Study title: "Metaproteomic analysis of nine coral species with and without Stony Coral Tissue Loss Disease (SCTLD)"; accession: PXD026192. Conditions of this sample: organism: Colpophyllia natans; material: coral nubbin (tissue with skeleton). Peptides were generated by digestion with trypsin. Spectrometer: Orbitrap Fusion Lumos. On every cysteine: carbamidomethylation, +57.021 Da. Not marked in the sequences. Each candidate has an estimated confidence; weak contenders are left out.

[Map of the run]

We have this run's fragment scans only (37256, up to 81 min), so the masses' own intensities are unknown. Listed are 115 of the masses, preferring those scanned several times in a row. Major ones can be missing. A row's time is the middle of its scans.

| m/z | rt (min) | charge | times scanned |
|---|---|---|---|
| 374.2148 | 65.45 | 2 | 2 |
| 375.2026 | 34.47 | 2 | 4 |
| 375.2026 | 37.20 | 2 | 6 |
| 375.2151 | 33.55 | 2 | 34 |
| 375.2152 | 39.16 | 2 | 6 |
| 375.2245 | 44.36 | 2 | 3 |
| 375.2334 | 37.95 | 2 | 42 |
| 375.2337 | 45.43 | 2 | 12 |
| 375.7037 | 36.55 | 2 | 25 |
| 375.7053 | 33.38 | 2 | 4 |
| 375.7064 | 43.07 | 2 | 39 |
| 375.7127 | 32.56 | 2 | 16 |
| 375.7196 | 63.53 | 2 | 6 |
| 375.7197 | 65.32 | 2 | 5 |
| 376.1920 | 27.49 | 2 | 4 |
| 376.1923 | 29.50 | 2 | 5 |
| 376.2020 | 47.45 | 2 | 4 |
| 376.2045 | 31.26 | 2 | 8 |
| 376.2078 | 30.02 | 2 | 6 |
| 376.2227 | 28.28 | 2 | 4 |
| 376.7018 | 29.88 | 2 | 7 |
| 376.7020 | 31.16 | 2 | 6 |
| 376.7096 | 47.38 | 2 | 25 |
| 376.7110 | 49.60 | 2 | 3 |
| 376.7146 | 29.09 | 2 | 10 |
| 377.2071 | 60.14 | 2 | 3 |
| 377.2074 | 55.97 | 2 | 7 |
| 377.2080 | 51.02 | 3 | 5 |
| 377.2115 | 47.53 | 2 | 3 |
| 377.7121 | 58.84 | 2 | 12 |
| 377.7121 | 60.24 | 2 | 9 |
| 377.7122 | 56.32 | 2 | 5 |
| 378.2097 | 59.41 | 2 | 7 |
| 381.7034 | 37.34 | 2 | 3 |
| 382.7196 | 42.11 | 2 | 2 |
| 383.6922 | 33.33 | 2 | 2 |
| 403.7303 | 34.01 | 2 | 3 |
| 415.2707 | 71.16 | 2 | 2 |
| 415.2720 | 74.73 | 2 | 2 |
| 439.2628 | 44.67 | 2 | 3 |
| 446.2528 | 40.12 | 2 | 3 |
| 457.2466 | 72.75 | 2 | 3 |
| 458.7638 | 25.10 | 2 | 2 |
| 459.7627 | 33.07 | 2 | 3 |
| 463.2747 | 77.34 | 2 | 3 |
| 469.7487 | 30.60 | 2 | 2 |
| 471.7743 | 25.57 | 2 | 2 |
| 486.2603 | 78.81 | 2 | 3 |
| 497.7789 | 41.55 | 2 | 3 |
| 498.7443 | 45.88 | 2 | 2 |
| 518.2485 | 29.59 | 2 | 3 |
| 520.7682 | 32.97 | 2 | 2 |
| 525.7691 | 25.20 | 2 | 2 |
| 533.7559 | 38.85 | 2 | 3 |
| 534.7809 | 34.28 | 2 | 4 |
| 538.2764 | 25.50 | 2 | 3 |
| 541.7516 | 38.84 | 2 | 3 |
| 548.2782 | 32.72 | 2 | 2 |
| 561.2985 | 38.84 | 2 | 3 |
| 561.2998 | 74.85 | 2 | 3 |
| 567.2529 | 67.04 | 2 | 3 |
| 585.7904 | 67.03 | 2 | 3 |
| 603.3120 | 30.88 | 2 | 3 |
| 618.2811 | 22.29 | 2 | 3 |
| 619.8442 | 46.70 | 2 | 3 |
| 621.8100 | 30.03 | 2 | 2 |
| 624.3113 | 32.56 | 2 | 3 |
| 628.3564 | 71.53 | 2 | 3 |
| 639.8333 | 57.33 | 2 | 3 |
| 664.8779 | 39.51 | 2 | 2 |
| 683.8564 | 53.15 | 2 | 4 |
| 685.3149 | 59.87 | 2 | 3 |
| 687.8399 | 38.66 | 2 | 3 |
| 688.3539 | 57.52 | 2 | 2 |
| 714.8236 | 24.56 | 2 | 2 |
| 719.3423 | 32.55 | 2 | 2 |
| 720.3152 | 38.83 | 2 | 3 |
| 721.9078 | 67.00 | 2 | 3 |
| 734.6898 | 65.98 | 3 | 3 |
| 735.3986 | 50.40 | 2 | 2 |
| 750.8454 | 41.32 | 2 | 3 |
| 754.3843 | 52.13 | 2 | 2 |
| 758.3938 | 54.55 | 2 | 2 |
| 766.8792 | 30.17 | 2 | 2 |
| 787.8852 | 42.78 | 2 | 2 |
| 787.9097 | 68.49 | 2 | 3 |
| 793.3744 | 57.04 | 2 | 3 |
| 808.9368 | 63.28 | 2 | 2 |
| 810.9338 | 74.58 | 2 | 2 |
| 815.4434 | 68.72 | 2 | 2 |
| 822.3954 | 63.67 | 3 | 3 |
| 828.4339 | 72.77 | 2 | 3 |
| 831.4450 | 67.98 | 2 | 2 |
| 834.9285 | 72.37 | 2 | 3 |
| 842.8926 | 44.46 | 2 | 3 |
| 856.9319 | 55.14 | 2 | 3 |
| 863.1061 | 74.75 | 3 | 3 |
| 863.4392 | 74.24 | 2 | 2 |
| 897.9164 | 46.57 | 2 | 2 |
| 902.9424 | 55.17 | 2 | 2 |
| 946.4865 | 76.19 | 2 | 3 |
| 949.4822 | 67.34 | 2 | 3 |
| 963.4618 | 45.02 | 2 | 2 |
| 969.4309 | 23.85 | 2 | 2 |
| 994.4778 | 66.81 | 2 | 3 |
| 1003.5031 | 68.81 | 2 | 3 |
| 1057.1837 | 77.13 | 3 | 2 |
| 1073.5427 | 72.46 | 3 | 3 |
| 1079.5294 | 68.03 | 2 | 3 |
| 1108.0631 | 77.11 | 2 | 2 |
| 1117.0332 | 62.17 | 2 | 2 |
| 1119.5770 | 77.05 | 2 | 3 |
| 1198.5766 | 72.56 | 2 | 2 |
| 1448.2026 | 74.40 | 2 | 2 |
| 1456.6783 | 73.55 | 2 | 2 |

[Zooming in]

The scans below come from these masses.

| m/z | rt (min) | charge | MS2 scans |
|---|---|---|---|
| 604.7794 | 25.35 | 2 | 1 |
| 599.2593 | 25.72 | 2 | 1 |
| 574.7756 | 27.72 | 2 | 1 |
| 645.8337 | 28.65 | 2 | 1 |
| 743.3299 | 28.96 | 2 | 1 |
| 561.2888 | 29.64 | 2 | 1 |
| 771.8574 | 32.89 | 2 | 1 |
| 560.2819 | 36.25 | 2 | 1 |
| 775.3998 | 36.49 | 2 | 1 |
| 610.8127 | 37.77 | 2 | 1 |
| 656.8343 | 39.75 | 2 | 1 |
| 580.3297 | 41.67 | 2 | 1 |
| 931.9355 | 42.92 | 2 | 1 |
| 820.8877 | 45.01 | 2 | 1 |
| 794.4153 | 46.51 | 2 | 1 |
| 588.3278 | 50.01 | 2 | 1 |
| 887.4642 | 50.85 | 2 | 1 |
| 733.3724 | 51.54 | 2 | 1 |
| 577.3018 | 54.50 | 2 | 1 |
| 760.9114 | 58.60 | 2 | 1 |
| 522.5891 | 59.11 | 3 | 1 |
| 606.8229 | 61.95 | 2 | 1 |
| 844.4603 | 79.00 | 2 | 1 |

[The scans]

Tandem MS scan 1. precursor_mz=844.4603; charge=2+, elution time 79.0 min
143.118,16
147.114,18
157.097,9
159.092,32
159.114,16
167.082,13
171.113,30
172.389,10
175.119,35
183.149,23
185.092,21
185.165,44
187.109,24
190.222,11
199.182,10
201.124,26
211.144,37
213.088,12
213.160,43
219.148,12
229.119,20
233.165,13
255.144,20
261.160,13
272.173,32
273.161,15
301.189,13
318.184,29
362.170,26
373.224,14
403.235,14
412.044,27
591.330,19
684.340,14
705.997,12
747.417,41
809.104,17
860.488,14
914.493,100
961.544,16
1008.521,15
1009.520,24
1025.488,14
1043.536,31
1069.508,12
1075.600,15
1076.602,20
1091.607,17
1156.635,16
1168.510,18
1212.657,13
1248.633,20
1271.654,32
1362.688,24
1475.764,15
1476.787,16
Peak identities: [(175.119, "y1"), (185.165, "a2"), (213.160, "b2"), (255.144, "y2-NH3"), (272.173, "y2"), (318.184, "VAF internal"), (373.224, "y3"), (591.330, "y5"), (747.417, "y7"), (860.488, "y8"), (961.544, "y9"), (1075.600, "y10"), (1076.602, "y10 iso1"), (1362.688, "y13"), (1475.764, "y14")]
Peptide matches: {"LVLN[+0.9840]GDNTLGVAFTPR": "highly likely, 85%", "LVLNGDN[+0.9840]TLGVAFTPR": "less likely, 10%"}

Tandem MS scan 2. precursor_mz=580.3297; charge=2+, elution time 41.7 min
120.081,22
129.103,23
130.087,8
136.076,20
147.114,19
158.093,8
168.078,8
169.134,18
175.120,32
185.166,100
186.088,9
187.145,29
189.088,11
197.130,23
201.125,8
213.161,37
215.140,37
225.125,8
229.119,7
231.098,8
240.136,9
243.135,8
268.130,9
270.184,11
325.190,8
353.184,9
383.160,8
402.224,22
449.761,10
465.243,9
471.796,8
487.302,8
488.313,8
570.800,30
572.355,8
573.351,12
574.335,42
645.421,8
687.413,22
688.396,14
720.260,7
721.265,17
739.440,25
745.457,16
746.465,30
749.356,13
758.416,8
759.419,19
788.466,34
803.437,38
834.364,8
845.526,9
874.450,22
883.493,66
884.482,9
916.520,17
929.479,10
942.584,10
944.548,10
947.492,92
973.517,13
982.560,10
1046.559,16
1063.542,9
Peak identities: [(129.103, "y1-H2O"), (130.087, "y1-NH3"), (147.114, "y1"), (185.166, "a2"), (213.161, "b2"), (270.184, "b3"), (402.224, "y7++"), (465.243, "y9-H2O++"), (488.313, "y4"), (739.440, "y7-CH4SO"), (803.437, "y7"), (883.493, "y9-CH4SO"), (929.479, "y9-H2O"), (947.492, "y9"), (982.560, "y10-CH4SO"), (1046.559, "y10")]
Peptide matches: {"IVGSPM[+15.9949]ADLLK": "highly likely, 90%"}

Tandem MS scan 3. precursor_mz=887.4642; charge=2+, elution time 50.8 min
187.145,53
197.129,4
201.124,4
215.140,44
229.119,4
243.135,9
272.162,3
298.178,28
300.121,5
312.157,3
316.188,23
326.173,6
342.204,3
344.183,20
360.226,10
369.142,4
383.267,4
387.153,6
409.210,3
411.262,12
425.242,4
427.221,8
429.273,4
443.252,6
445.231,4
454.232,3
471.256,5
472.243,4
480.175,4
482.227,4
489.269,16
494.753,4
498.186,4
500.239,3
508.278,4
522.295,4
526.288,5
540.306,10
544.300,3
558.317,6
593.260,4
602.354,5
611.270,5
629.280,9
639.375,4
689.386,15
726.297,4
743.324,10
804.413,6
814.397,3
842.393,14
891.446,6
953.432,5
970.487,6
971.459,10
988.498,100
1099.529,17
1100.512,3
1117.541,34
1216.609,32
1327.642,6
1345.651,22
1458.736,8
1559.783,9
Peak identities: [(187.145, "a2"), (197.129, "b2-H2O"), (201.124, "SI internal"), (215.140, "b2"), (229.119, "EV internal"), (243.135, "LE internal"), (298.178, "b3-H2O"), (300.121, "PSD internal"), (316.188, "b3"), (326.173, "VEP internal"), (342.204, "LEV internal"), (344.183, "TLE internal"), (360.226, "y3"), (387.153, "PSDS internal"), (411.262, "b4-H2O"), (429.273, "b4"), (443.252, "TLEV internal"), (471.256, "y4-H2O"), (472.243, "y4-NH3"), (489.269, "y4"), (494.753, "y9++"), (500.239, "PSDSI internal"), (540.306, "b5-H2O"), (558.317, "b5"), (602.354, "y5"), (629.280, "PSDSIE internal"), (639.375, "b6-H2O"), (689.386, "y6"), (804.413, "y7"), (891.446, "y8"), (970.487, "y9-H2O"), (988.498, "y9"), (1099.529, "y10-H2O"), (1100.512, "y10-NH3"), (1117.541, "y10"), (1216.609, "y11"), (1327.642, "y12-H2O"), (1345.651, "y12"), (1458.736, "y13"), (1559.783, "y14")]
Peptide matches: {"TITLEVEPSDSIENVK": "about even, 50%", "TITLEVEPSDSLENVK": "about even, 50%"}

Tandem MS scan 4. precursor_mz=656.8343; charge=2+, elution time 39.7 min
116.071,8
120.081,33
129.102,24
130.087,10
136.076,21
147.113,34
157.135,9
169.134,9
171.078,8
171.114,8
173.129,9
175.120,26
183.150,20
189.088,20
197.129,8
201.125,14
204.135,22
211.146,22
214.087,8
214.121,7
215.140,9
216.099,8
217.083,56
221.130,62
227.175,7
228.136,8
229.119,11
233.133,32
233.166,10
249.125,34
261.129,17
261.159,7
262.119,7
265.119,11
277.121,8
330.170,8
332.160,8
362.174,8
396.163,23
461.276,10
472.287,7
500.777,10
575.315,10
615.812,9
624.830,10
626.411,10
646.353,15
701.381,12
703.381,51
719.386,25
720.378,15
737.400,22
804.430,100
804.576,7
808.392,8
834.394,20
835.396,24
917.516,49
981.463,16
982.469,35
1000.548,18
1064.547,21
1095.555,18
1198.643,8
Peak identities: [(120.081, "Imm-F"), (129.102, "y1-H2O"), (130.087, "y1-NH3"), (147.113, "y1"), (171.114, "GI internal"), (197.129, "IT-H2O internal"), (204.135, "y2"), (215.140, "IT internal"), (221.130, "a2"), (228.136, "GIG internal"), (233.133, "M[+15.9949]I-CO internal"), (249.125, "b2"), (261.129, "M[+15.9949]I internal"), (332.160, "b3-CH4SO"), (362.174, "M[+15.9949]IT internal"), (396.163, "b3"), (461.276, "y5"), (575.315, "y6"), (646.353, "y7"), (703.381, "y8"), (804.430, "y9"), (834.394, "b8-H2O"), (917.516, "y10"), (1000.548, "y11-CH4SO"), (1064.547, "y11")]
Peptide matches: {"TFM[+15.9949]ITGANSGIGK": "almost certain, 99%"}

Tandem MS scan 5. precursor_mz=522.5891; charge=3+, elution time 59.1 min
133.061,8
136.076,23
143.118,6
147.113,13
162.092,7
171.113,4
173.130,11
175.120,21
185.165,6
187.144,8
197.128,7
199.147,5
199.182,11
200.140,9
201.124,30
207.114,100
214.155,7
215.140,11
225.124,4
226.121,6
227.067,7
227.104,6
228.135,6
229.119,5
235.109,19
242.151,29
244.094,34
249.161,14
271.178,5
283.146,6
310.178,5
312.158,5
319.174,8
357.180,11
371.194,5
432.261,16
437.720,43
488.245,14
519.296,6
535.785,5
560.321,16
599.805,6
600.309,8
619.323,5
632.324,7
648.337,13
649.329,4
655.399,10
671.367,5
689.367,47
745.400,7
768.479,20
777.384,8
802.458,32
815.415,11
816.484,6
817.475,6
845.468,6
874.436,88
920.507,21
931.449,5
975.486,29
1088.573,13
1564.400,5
Peak identities: [(175.120, "y1"), (187.144, "LT-CO internal"), (207.114, "a2"), (214.155, "QL-CO internal"), (215.140, "LT internal"), (227.104, "PE internal"), (235.109, "b2"), (242.151, "QL internal"), (244.094, "DQ internal"), (357.180, "DQL internal"), (432.261, "y3"), (437.720, "y7++"), (488.245, "y8++"), (519.296, "y4"), (535.785, "y9-H2O++"), (599.805, "y10-H2O++"), (600.309, "y10-NH3++"), (648.337, "y5"), (777.384, "y6"), (874.436, "y7"), (975.486, "y8"), (1088.573, "y9")]
Peptide matches: {"SFDQLTPEESKER": "almost certain, 99%"}

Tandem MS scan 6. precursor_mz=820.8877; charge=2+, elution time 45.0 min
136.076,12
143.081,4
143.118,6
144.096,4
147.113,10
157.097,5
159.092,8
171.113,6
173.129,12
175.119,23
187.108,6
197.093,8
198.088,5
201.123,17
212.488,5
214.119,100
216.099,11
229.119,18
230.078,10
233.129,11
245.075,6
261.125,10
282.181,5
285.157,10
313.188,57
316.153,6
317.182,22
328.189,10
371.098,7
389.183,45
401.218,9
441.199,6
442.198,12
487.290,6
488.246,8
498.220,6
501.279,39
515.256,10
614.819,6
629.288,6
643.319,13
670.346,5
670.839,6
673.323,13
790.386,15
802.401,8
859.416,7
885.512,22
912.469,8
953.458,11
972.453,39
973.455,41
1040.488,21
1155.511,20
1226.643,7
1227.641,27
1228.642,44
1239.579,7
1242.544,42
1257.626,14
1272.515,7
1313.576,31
Peak identities: [(136.076, "Imm-Y"), (175.119, "y1"), (201.123, "a2"), (229.119, "b2"), (328.189, "b3"), (401.218, "y3"), (515.256, "y4"), (643.319, "y5"), (790.386, "y6"), (953.458, "y7"), (1040.488, "y8"), (1155.511, "y9"), (1242.544, "y10"), (1313.576, "y11")]
Peptide matches: {"LDVASDSYFQNPER": "almost certain, 99%"}

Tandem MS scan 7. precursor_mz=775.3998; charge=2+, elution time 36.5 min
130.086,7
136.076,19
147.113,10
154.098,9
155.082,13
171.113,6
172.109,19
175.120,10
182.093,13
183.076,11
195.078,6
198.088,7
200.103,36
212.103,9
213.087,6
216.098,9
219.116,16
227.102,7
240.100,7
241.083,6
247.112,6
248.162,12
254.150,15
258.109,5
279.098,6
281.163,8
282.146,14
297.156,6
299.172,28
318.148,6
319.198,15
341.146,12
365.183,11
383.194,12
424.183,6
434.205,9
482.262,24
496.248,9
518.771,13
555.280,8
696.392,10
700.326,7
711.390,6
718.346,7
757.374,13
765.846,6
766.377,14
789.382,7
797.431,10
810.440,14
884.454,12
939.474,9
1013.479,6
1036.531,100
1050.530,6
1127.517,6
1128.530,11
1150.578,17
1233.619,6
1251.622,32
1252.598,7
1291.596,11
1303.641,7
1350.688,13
Peak identities: [(130.086, "y1-NH3"), (136.076, "Imm-Y"), (147.113, "y1"), (171.113, "AV internal"), (172.109, "a2"), (182.093, "b2-H2O"), (183.076, "b2-NH3"), (198.088, "TN-H2O internal"), (200.103, "b2"), (212.103, "NP internal"), (216.098, "TN internal"), (227.102, "PE internal"), (248.162, "y2"), (281.163, "b3-H2O"), (282.146, "b3-NH3"), (299.172, "b3"), (319.198, "y3"), (341.146, "NPE internal"), (383.194, "b4-NH3"), (482.262, "y4"), (496.248, "b5-H2O"), (518.771, "y9++"), (555.280, "PENTL internal"), (696.392, "y6"), (718.346, "PENTLY internal"), (810.440, "y7"), (939.474, "y8"), (1036.531, "y9"), (1050.530, "b10-H2O"), (1150.578, "y10"), (1233.619, "y11-H2O"), (1251.622, "y11"), (1350.688, "y12")]
Peptide matches: {"QAVTNPENTLYATK": "almost certain, 99%"}

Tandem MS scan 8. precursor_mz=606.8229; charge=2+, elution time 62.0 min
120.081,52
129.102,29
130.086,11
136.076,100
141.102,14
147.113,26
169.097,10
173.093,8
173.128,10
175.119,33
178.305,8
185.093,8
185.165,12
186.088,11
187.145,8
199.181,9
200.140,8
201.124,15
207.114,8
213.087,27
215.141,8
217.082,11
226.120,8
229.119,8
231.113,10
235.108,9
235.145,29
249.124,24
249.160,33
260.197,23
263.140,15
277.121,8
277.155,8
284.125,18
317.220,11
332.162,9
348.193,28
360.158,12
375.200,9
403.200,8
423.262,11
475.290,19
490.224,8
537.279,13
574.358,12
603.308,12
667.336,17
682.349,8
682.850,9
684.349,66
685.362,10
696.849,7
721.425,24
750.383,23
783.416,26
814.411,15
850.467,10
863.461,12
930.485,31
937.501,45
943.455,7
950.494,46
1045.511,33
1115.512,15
Peak identities: [(120.081, "Imm-F"), (136.076, "Imm-Y"), (175.119, "y1"), (235.145, "a2"), (263.140, "b2"), (332.162, "b3-H2O"), (348.193, "SLF internal"), (375.200, "y3"), (490.224, "y4"), (603.308, "y5"), (750.383, "y6"), (863.461, "y7"), (950.494, "y8")]
Peptide matches: {"VYSLFLDEAR": "highly likely, 90%"}

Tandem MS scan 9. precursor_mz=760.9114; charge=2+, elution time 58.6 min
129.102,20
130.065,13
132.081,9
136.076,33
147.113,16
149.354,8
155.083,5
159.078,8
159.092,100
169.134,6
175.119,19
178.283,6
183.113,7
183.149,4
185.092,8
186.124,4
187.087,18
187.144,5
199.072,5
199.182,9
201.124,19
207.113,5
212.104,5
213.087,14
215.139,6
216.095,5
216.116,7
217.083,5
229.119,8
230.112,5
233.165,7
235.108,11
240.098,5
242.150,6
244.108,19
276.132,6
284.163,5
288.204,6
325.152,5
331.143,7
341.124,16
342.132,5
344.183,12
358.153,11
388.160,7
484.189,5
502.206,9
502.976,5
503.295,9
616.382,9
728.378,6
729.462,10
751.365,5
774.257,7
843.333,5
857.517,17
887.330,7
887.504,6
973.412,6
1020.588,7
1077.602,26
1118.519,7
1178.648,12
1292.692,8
Peak identities: [(136.076, "Imm-Y"), (175.119, "y1"), (201.124, "a2"), (229.119, "b2"), (288.204, "y2"), (325.152, "b3-H2O"), (503.295, "y4"), (616.382, "y5"), (729.462, "y6"), (857.517, "y7"), (1020.588, "y8"), (1077.602, "y9"), (1178.648, "y10"), (1292.692, "y11")]
Peptide matches: {"EVNTGYQLLNTIR": "almost certain, 99%"}

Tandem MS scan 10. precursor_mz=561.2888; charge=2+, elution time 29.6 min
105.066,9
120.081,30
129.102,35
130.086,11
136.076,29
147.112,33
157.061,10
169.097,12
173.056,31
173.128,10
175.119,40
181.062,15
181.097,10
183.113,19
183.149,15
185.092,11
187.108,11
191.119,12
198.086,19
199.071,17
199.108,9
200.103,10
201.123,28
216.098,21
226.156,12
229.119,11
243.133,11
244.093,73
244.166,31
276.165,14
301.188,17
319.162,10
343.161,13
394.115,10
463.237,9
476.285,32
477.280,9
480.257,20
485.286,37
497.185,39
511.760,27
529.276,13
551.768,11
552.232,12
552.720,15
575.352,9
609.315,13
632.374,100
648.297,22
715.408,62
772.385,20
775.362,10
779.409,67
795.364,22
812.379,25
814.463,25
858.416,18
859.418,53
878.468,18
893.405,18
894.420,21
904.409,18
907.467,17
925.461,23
Peak identities: [(173.056, "b2"), (175.119, "y1"), (216.098, "a3"), (244.093, "b3"), (276.165, "y2"), (343.161, "b4"), (476.285, "y4"), (575.352, "y5"), (632.374, "y6"), (715.408, "y7-CH4SO"), (779.409, "y7")]
Peptide matches: {"DGAVM[+15.9949]GVTVTR": "almost certain, 99%"}

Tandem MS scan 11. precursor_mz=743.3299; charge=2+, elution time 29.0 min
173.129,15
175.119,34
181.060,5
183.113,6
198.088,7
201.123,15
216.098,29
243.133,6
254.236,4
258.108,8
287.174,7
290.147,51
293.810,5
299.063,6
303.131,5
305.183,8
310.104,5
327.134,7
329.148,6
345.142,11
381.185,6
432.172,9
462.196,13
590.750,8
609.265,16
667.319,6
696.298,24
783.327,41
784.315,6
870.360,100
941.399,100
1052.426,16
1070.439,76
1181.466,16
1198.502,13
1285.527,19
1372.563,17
Peak identities: [(173.129, "a2"), (175.119, "y1"), (183.113, "b2-H2O"), (198.088, "SQ-H2O internal"), (201.123, "b2"), (216.098, "SQ internal"), (258.108, "QE internal"), (290.147, "y2"), (303.131, "SSQ internal"), (329.148, "QEA internal"), (345.142, "SQE internal"), (432.172, "SSQE internal"), (462.196, "y4"), (590.750, "y11-H2O++"), (609.265, "y5"), (696.298, "y6"), (783.327, "y7"), (870.360, "y8"), (941.399, "y9"), (1052.426, "y10-H2O"), (1070.439, "y10"), (1181.466, "y11-NH3"), (1198.502, "y11"), (1285.527, "y12"), (1372.563, "y13")]
Peptide matches: {"LSSQEASSSFGDDR": "almost certain, 99%"}

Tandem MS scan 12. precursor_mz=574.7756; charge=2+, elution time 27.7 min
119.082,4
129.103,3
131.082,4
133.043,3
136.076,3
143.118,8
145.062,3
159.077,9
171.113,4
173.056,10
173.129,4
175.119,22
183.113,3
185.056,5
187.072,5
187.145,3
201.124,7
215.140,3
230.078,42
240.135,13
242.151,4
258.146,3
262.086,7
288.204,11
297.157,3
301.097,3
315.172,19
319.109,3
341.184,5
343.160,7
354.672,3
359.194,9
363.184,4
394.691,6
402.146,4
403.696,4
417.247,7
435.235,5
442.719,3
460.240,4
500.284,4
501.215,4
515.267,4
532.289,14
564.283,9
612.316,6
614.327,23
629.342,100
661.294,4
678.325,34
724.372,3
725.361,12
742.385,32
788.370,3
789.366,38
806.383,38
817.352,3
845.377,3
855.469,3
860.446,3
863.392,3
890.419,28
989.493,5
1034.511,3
Peak identities: [(145.062, "a2"), (173.056, "b2"), (175.119, "y1"), (230.078, "b3"), (288.204, "y2"), (343.160, "b4"), (394.691, "y6-H2O++"), (403.696, "y6++"), (417.247, "y3"), (460.240, "y7++"), (500.284, "y4-CH4SO"), (564.283, "y4"), (614.327, "y5-CH4SO"), (661.294, "y5-NH3"), (678.325, "y5"), (742.385, "y6-CH4SO"), (788.370, "y6-H2O"), (806.383, "y6"), (855.469, "y7-CH4SO")]
Peptide matches: {"DGGLQNM[+15.9949]EIR": "almost certain, 99%"}

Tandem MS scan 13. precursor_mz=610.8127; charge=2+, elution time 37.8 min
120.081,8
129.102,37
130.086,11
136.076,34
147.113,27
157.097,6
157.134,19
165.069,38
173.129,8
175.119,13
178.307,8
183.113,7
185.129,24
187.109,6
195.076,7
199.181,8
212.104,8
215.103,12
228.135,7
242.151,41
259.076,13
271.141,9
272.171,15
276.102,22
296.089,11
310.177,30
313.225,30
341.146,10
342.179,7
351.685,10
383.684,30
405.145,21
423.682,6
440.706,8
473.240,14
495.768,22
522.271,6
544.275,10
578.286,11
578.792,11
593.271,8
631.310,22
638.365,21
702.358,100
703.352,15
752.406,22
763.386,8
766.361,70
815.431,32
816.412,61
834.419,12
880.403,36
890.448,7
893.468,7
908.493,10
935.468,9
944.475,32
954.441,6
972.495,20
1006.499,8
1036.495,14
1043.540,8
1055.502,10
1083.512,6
Peak identities: [(157.134, "a2"), (175.119, "y1"), (185.129, "b2"), (228.135, "AGV internal"), (242.151, "b3"), (271.141, "GVN internal"), (342.179, "AGVN internal"), (351.685, "y6-CH4SO++"), (383.684, "y6++"), (440.706, "y7++"), (522.271, "y4"), (702.358, "y6-CH4SO"), (766.361, "y6"), (880.403, "y7"), (972.495, "y9-CH4SO"), (1036.495, "y9")]
Peptide matches: {"LAGVNPM[+15.9949]SLM[+15.9949]R": "almost certain, 99%"}
Apparently also in the isolation window: M[+15.9949]QELASAYYK (2+), giving y1 147.113, b2 276.102, y2 310.177, b3 405.145, y3 473.240, y4 544.275, y5 631.310, y7 815.431, y8 944.475

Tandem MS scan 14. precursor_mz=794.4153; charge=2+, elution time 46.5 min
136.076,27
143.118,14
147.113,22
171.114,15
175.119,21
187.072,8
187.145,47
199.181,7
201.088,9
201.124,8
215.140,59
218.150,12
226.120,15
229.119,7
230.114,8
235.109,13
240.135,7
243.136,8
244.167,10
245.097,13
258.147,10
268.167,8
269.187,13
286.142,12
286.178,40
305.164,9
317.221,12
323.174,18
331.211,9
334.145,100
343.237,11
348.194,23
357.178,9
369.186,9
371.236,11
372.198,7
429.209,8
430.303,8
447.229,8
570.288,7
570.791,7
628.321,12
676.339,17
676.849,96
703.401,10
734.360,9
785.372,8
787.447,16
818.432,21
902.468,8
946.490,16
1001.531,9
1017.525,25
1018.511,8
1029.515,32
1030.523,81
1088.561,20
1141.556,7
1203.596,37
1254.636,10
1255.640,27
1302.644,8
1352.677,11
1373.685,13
Peak identities: [(147.113, "y1"), (187.145, "a2"), (201.124, "y2-NH3"), (215.140, "b2"), (218.150, "y2"), (268.167, "b3-H2O"), (286.142, "AVN[+0.9840] internal"), (286.178, "b3"), (317.221, "y3"), (357.178, "AVN[+0.9840]A internal"), (430.303, "y4"), (703.401, "y7"), (818.432, "y8"), (946.490, "y9"), (1017.525, "y10"), (1088.561, "y11"), (1203.596, "y12"), (1302.644, "y13"), (1352.677, "b14-H2O"), (1373.685, "y14")]
Peptide matches: {"TLAVN[+0.9840]AAQDSADLVAK": "almost certain, 99%"}

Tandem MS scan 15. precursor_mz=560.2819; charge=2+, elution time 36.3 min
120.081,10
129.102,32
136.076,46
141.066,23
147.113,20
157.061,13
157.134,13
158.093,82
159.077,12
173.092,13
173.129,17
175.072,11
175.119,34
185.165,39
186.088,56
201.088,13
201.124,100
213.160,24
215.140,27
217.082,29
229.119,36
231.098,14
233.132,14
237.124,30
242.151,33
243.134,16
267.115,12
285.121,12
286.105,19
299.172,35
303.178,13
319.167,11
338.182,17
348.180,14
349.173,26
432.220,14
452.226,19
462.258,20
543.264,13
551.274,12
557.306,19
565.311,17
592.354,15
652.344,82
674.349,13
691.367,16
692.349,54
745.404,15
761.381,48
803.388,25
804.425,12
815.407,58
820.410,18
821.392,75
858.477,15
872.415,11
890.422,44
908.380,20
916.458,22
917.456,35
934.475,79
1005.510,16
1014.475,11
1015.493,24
Peak identities: [(129.102, "y1-H2O"), (147.113, "y1"), (158.093, "a2"), (186.088, "b2"), (299.172, "b3"), (462.258, "y4"), (551.274, "prec-H2O++"), (692.349, "y6"), (803.388, "y7-H2O"), (821.392, "y7"), (916.458, "y8-H2O"), (917.456, "y8-NH3"), (934.475, "y8"), (1005.510, "y9")]
Peptide matches: {"NAIEETQ[+0.9840]VSK": "highly likely, 95%"}

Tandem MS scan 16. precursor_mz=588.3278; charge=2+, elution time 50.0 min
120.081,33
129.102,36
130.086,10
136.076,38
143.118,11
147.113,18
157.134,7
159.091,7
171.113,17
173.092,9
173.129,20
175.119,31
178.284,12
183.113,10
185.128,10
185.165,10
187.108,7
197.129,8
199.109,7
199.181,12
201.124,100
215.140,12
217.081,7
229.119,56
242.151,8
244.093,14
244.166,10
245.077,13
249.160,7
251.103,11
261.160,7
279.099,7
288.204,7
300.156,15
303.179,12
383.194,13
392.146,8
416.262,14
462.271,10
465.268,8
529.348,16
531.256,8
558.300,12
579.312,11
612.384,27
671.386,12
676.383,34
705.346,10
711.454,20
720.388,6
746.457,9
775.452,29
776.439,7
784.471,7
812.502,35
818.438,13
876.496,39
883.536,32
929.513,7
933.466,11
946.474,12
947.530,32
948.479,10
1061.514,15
Peak identities: [(175.119, "y1"), (201.124, "a2"), (229.119, "b2"), (300.156, "b3"), (303.179, "y2"), (383.194, "b4-H2O"), (416.262, "y3"), (465.268, "y8-H2O++"), (529.348, "y4"), (612.384, "y5-CH4SO"), (676.383, "y5"), (711.454, "y6-CH4SO"), (775.452, "y6"), (812.502, "y7-CH4SO"), (876.496, "y7"), (883.536, "y8-CH4SO"), (947.530, "y8")]
Peptide matches: {"DLATVM[+15.9949]ILQR": "almost certain, 99%"}

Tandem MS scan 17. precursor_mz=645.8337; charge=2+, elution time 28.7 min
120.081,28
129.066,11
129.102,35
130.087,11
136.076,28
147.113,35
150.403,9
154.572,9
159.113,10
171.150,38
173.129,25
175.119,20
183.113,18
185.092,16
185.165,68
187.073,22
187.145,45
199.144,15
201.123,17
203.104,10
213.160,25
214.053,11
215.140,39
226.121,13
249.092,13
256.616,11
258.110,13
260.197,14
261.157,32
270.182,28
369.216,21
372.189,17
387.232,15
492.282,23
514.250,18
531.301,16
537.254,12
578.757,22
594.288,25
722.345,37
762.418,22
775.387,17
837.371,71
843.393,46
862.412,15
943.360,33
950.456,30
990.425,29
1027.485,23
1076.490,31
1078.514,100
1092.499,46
Peak identities: [(175.119, "y1"), (185.165, "a2"), (213.160, "b2"), (270.182, "b3"), (594.288, "y6"), (722.345, "y7"), (837.371, "y8"), (950.456, "y9"), (1078.514, "y11")]
Peptide matches: {"LVGAIDQGTSSSR": "almost certain, 99%"}

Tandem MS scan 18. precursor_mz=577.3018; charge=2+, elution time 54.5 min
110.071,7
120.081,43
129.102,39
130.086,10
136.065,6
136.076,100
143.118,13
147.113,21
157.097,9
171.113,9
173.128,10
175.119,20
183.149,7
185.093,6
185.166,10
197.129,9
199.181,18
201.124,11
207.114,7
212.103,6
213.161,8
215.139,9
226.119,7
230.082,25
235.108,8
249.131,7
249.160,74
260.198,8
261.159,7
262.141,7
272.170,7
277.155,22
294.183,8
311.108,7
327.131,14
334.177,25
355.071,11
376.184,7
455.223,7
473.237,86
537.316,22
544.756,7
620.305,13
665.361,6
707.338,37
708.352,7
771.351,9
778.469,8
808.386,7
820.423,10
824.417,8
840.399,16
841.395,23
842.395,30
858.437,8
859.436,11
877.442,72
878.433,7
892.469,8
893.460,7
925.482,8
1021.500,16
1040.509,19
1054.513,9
Peak identities: [(120.081, "Imm-F"), (129.102, "y1-H2O"), (130.086, "y1-NH3"), (136.076, "Imm-Y"), (143.118, "GI-CO internal"), (147.113, "y1"), (171.113, "GI internal"), (173.128, "IS-CO internal"), (201.124, "IS internal"), (207.114, "SF-CO internal"), (212.103, "PN internal"), (235.108, "SF internal"), (249.160, "a2"), (262.141, "y2"), (277.155, "b2"), (327.131, "PND internal"), (334.177, "b3"), (376.184, "y3"), (455.223, "y4-H2O"), (473.237, "y4"), (620.305, "y5"), (707.338, "y6"), (820.423, "y7"), (859.436, "y8-H2O"), (877.442, "y8"), (1040.509, "y9")]
Peptide matches: {"IYGISFPNDK": "almost certain, 99%"}

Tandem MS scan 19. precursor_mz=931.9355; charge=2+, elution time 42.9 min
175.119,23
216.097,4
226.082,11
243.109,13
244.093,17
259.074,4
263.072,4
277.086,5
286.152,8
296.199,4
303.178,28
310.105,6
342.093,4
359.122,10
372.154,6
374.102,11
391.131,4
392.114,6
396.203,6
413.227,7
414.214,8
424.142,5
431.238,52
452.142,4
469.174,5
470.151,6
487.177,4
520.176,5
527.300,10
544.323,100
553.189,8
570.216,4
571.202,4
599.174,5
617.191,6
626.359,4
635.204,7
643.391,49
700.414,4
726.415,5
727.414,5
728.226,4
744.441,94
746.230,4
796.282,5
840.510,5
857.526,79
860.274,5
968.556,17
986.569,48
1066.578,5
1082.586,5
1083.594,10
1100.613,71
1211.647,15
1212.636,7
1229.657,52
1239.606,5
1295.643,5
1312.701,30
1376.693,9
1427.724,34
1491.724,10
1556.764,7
Peak identities: [(175.119, "y1"), (216.097, "NE-CO internal"), (226.082, "b3-NH3"), (243.109, "b3"), (244.093, "NE internal"), (259.074, "M[+15.9949]E-H2O internal"), (263.072, "DM[+15.9949] internal"), (277.086, "M[+15.9949]E internal"), (286.152, "y2-NH3"), (303.178, "y2"), (359.122, "NED internal"), (372.154, "b4"), (374.102, "EDM[+15.9949]-H2O internal"), (391.131, "M[+15.9949]EN internal"), (392.114, "EDM[+15.9949] internal"), (413.227, "y3-H2O"), (414.214, "y3-NH3"), (431.238, "y3"), (469.174, "b5-H2O"), (470.151, "b5-NH3"), (487.177, "b5"), (520.176, "M[+15.9949]ENE internal"), (527.300, "y4-NH3"), (544.323, "y4"), (570.216, "b6-CH4SO"), (617.191, "b6-NH3"), (626.359, "y5-NH3"), (643.391, "y5"), (727.414, "y6-NH3"), (744.441, "y6"), (746.230, "b7-NH3"), (857.526, "y7"), (860.274, "b8-NH3"), (968.556, "y8-H2O"), (986.569, "y8"), (1083.594, "y9-NH3"), (1100.613, "y9"), (1211.647, "y10-H2O"), (1212.636, "y10-NH3"), (1229.657, "y10"), (1312.701, "y11-CH4SO"), (1376.693, "y11"), (1427.724, "y12-CH4SO"), (1491.724, "y12"), (1556.764, "y13-CH4SO")]
Peptide matches: {"GANEDM[+15.9949]ENELTVLQQR": "almost certain, 99%"}

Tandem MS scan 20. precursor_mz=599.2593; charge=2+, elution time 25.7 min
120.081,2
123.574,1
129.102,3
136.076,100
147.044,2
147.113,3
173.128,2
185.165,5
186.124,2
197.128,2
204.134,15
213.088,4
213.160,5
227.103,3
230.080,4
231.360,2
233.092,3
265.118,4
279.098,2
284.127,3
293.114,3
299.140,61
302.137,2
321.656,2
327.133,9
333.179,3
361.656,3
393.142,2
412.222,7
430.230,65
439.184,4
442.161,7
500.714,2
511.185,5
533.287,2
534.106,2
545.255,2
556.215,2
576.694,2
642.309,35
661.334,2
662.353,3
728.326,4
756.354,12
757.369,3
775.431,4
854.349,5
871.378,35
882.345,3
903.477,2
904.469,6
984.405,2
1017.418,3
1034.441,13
Peak identities: [(129.102, "y1-H2O"), (136.076, "Imm-Y"), (147.113, "y1"), (186.124, "y2-H2O"), (204.134, "y2"), (213.088, "PD internal"), (227.103, "PE internal"), (279.098, "YD internal"), (299.140, "a2"), (321.656, "y6++"), (327.133, "b2"), (333.179, "y3"), (393.142, "YDN internal"), (412.222, "y4-H2O"), (430.230, "y4"), (439.184, "PDPE internal"), (442.161, "b3"), (545.255, "y5"), (642.309, "y6"), (756.354, "y7"), (854.349, "y8-NH3"), (871.378, "y8"), (1017.418, "y9-NH3"), (1034.441, "y9")]
Peptide matches: {"YYDNPDPEGK": "almost certain, 99%"}

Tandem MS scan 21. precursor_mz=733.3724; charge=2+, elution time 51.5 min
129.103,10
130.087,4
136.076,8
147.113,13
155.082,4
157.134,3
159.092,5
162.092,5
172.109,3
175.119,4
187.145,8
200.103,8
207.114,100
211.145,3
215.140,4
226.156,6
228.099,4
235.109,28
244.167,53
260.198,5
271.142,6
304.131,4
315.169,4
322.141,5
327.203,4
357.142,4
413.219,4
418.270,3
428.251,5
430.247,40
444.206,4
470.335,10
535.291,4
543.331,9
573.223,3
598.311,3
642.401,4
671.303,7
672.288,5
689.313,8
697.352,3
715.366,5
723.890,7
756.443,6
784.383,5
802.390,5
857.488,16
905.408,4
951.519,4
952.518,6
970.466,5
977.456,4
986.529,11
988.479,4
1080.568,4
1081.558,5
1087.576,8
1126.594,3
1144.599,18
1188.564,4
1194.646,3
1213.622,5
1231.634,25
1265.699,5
Peak identities: [(129.103, "y1-H2O"), (130.087, "y1-NH3"), (147.113, "y1"), (159.092, "Imm-W"), (207.114, "a2"), (226.156, "y2-H2O"), (235.109, "b2"), (244.167, "y2"), (304.131, "b3-H2O"), (315.169, "TNV internal"), (322.141, "b3"), (327.203, "NVI internal"), (413.219, "y3-NH3"), (428.251, "TNVI internal"), (430.247, "y3"), (535.291, "y9-H2O++"), (543.331, "y4"), (642.401, "y5"), (756.443, "y6"), (857.488, "y7"), (905.408, "b9-H2O"), (986.529, "y8"), (1087.576, "y9"), (1126.594, "y10-H2O"), (1144.599, "y10"), (1213.622, "y11-H2O"), (1231.634, "y11")]
Peptide matches: {"SFSGTETNVIWPK": "almost certain, 99%"}

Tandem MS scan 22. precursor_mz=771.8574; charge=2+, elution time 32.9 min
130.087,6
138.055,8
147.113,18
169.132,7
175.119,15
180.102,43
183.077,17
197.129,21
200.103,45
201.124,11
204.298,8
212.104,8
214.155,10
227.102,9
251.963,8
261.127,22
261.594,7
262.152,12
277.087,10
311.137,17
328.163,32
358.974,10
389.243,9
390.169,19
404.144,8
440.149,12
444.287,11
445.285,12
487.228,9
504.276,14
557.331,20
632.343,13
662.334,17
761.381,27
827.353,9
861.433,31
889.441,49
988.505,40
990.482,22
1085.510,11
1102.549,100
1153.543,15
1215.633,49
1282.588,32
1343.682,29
Peak identities: [(130.087, "y1-NH3"), (147.113, "y1"), (197.129, "b2-CH4SO"), (261.127, "b2"), (389.243, "y3"), (390.169, "b3"), (440.149, "M[+15.9949]EY internal"), (487.228, "y9-NH3++"), (504.276, "y4"), (662.334, "y6"), (861.433, "y8"), (990.482, "y9"), (1153.543, "y10"), (1282.588, "y11")]
Peptide matches: {"IM[+15.9949]EYEAQSADIEK": "almost certain, 99%"}

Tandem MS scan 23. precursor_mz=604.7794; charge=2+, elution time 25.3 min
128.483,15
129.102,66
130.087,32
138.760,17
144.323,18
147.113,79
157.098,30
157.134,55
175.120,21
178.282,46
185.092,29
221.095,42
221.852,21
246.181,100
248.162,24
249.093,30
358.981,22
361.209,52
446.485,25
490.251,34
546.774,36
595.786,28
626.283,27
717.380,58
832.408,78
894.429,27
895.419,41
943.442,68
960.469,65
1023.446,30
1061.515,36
Peak identities: [(129.102, "y1-H2O"), (130.087, "y1-NH3"), (147.113, "y1"), (185.092, "b2-CH4SO"), (221.095, "a2"), (246.181, "y2"), (249.093, "b2"), (361.209, "y3"), (490.251, "y4"), (717.380, "y6"), (832.408, "y7"), (943.442, "y8-NH3"), (960.469, "y8"), (1061.515, "y9")]
Peptide matches: {"M[+15.9949]TQDNLEDVK": "almost certain, 99%"}

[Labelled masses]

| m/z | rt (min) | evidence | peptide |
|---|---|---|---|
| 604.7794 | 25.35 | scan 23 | M[+15.9949]TQDNLEDVK |
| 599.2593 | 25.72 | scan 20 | YYDNPDPEGK |
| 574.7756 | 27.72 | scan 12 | DGGLQNM[+15.9949]EIR |
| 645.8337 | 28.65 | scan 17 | LVGAIDQGTSSSR |
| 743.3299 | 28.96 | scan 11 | LSSQEASSSFGDDR |
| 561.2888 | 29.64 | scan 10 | DGAVM[+15.9949]GVTVTR |
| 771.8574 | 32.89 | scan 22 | IM[+15.9949]EYEAQSADIEK |
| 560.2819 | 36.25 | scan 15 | NAIEETQ[+0.9840]VSK |
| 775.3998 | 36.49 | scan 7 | QAVTNPENTLYATK |
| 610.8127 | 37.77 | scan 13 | LAGVNPM[+15.9949]SLM[+15.9949]R |
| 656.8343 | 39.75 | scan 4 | TFM[+15.9949]ITGANSGIGK |
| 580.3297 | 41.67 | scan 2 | IVGSPM[+15.9949]ADLLK |
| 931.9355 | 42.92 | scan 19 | GANEDM[+15.9949]ENELTVLQQR |
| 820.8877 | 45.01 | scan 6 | LDVASDSYFQNPER |
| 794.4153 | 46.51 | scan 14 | TLAVN[+0.9840]AAQDSADLVAK |
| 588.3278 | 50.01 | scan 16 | DLATVM[+15.9949]ILQR |
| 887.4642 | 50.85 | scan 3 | TITLEVEPSDSIENVK (I or L uncertain) |
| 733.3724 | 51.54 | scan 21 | SFSGTETNVIWPK |
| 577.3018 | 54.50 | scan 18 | IYGISFPNDK |
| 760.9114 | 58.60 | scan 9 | EVNTGYQLLNTIR |
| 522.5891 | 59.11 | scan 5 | SFDQLTPEESKER |
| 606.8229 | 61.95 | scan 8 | VYSLFLDEAR |
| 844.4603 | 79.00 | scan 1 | LVLN[+0.9840]GDNTLGVAFTPR (site uncertain) |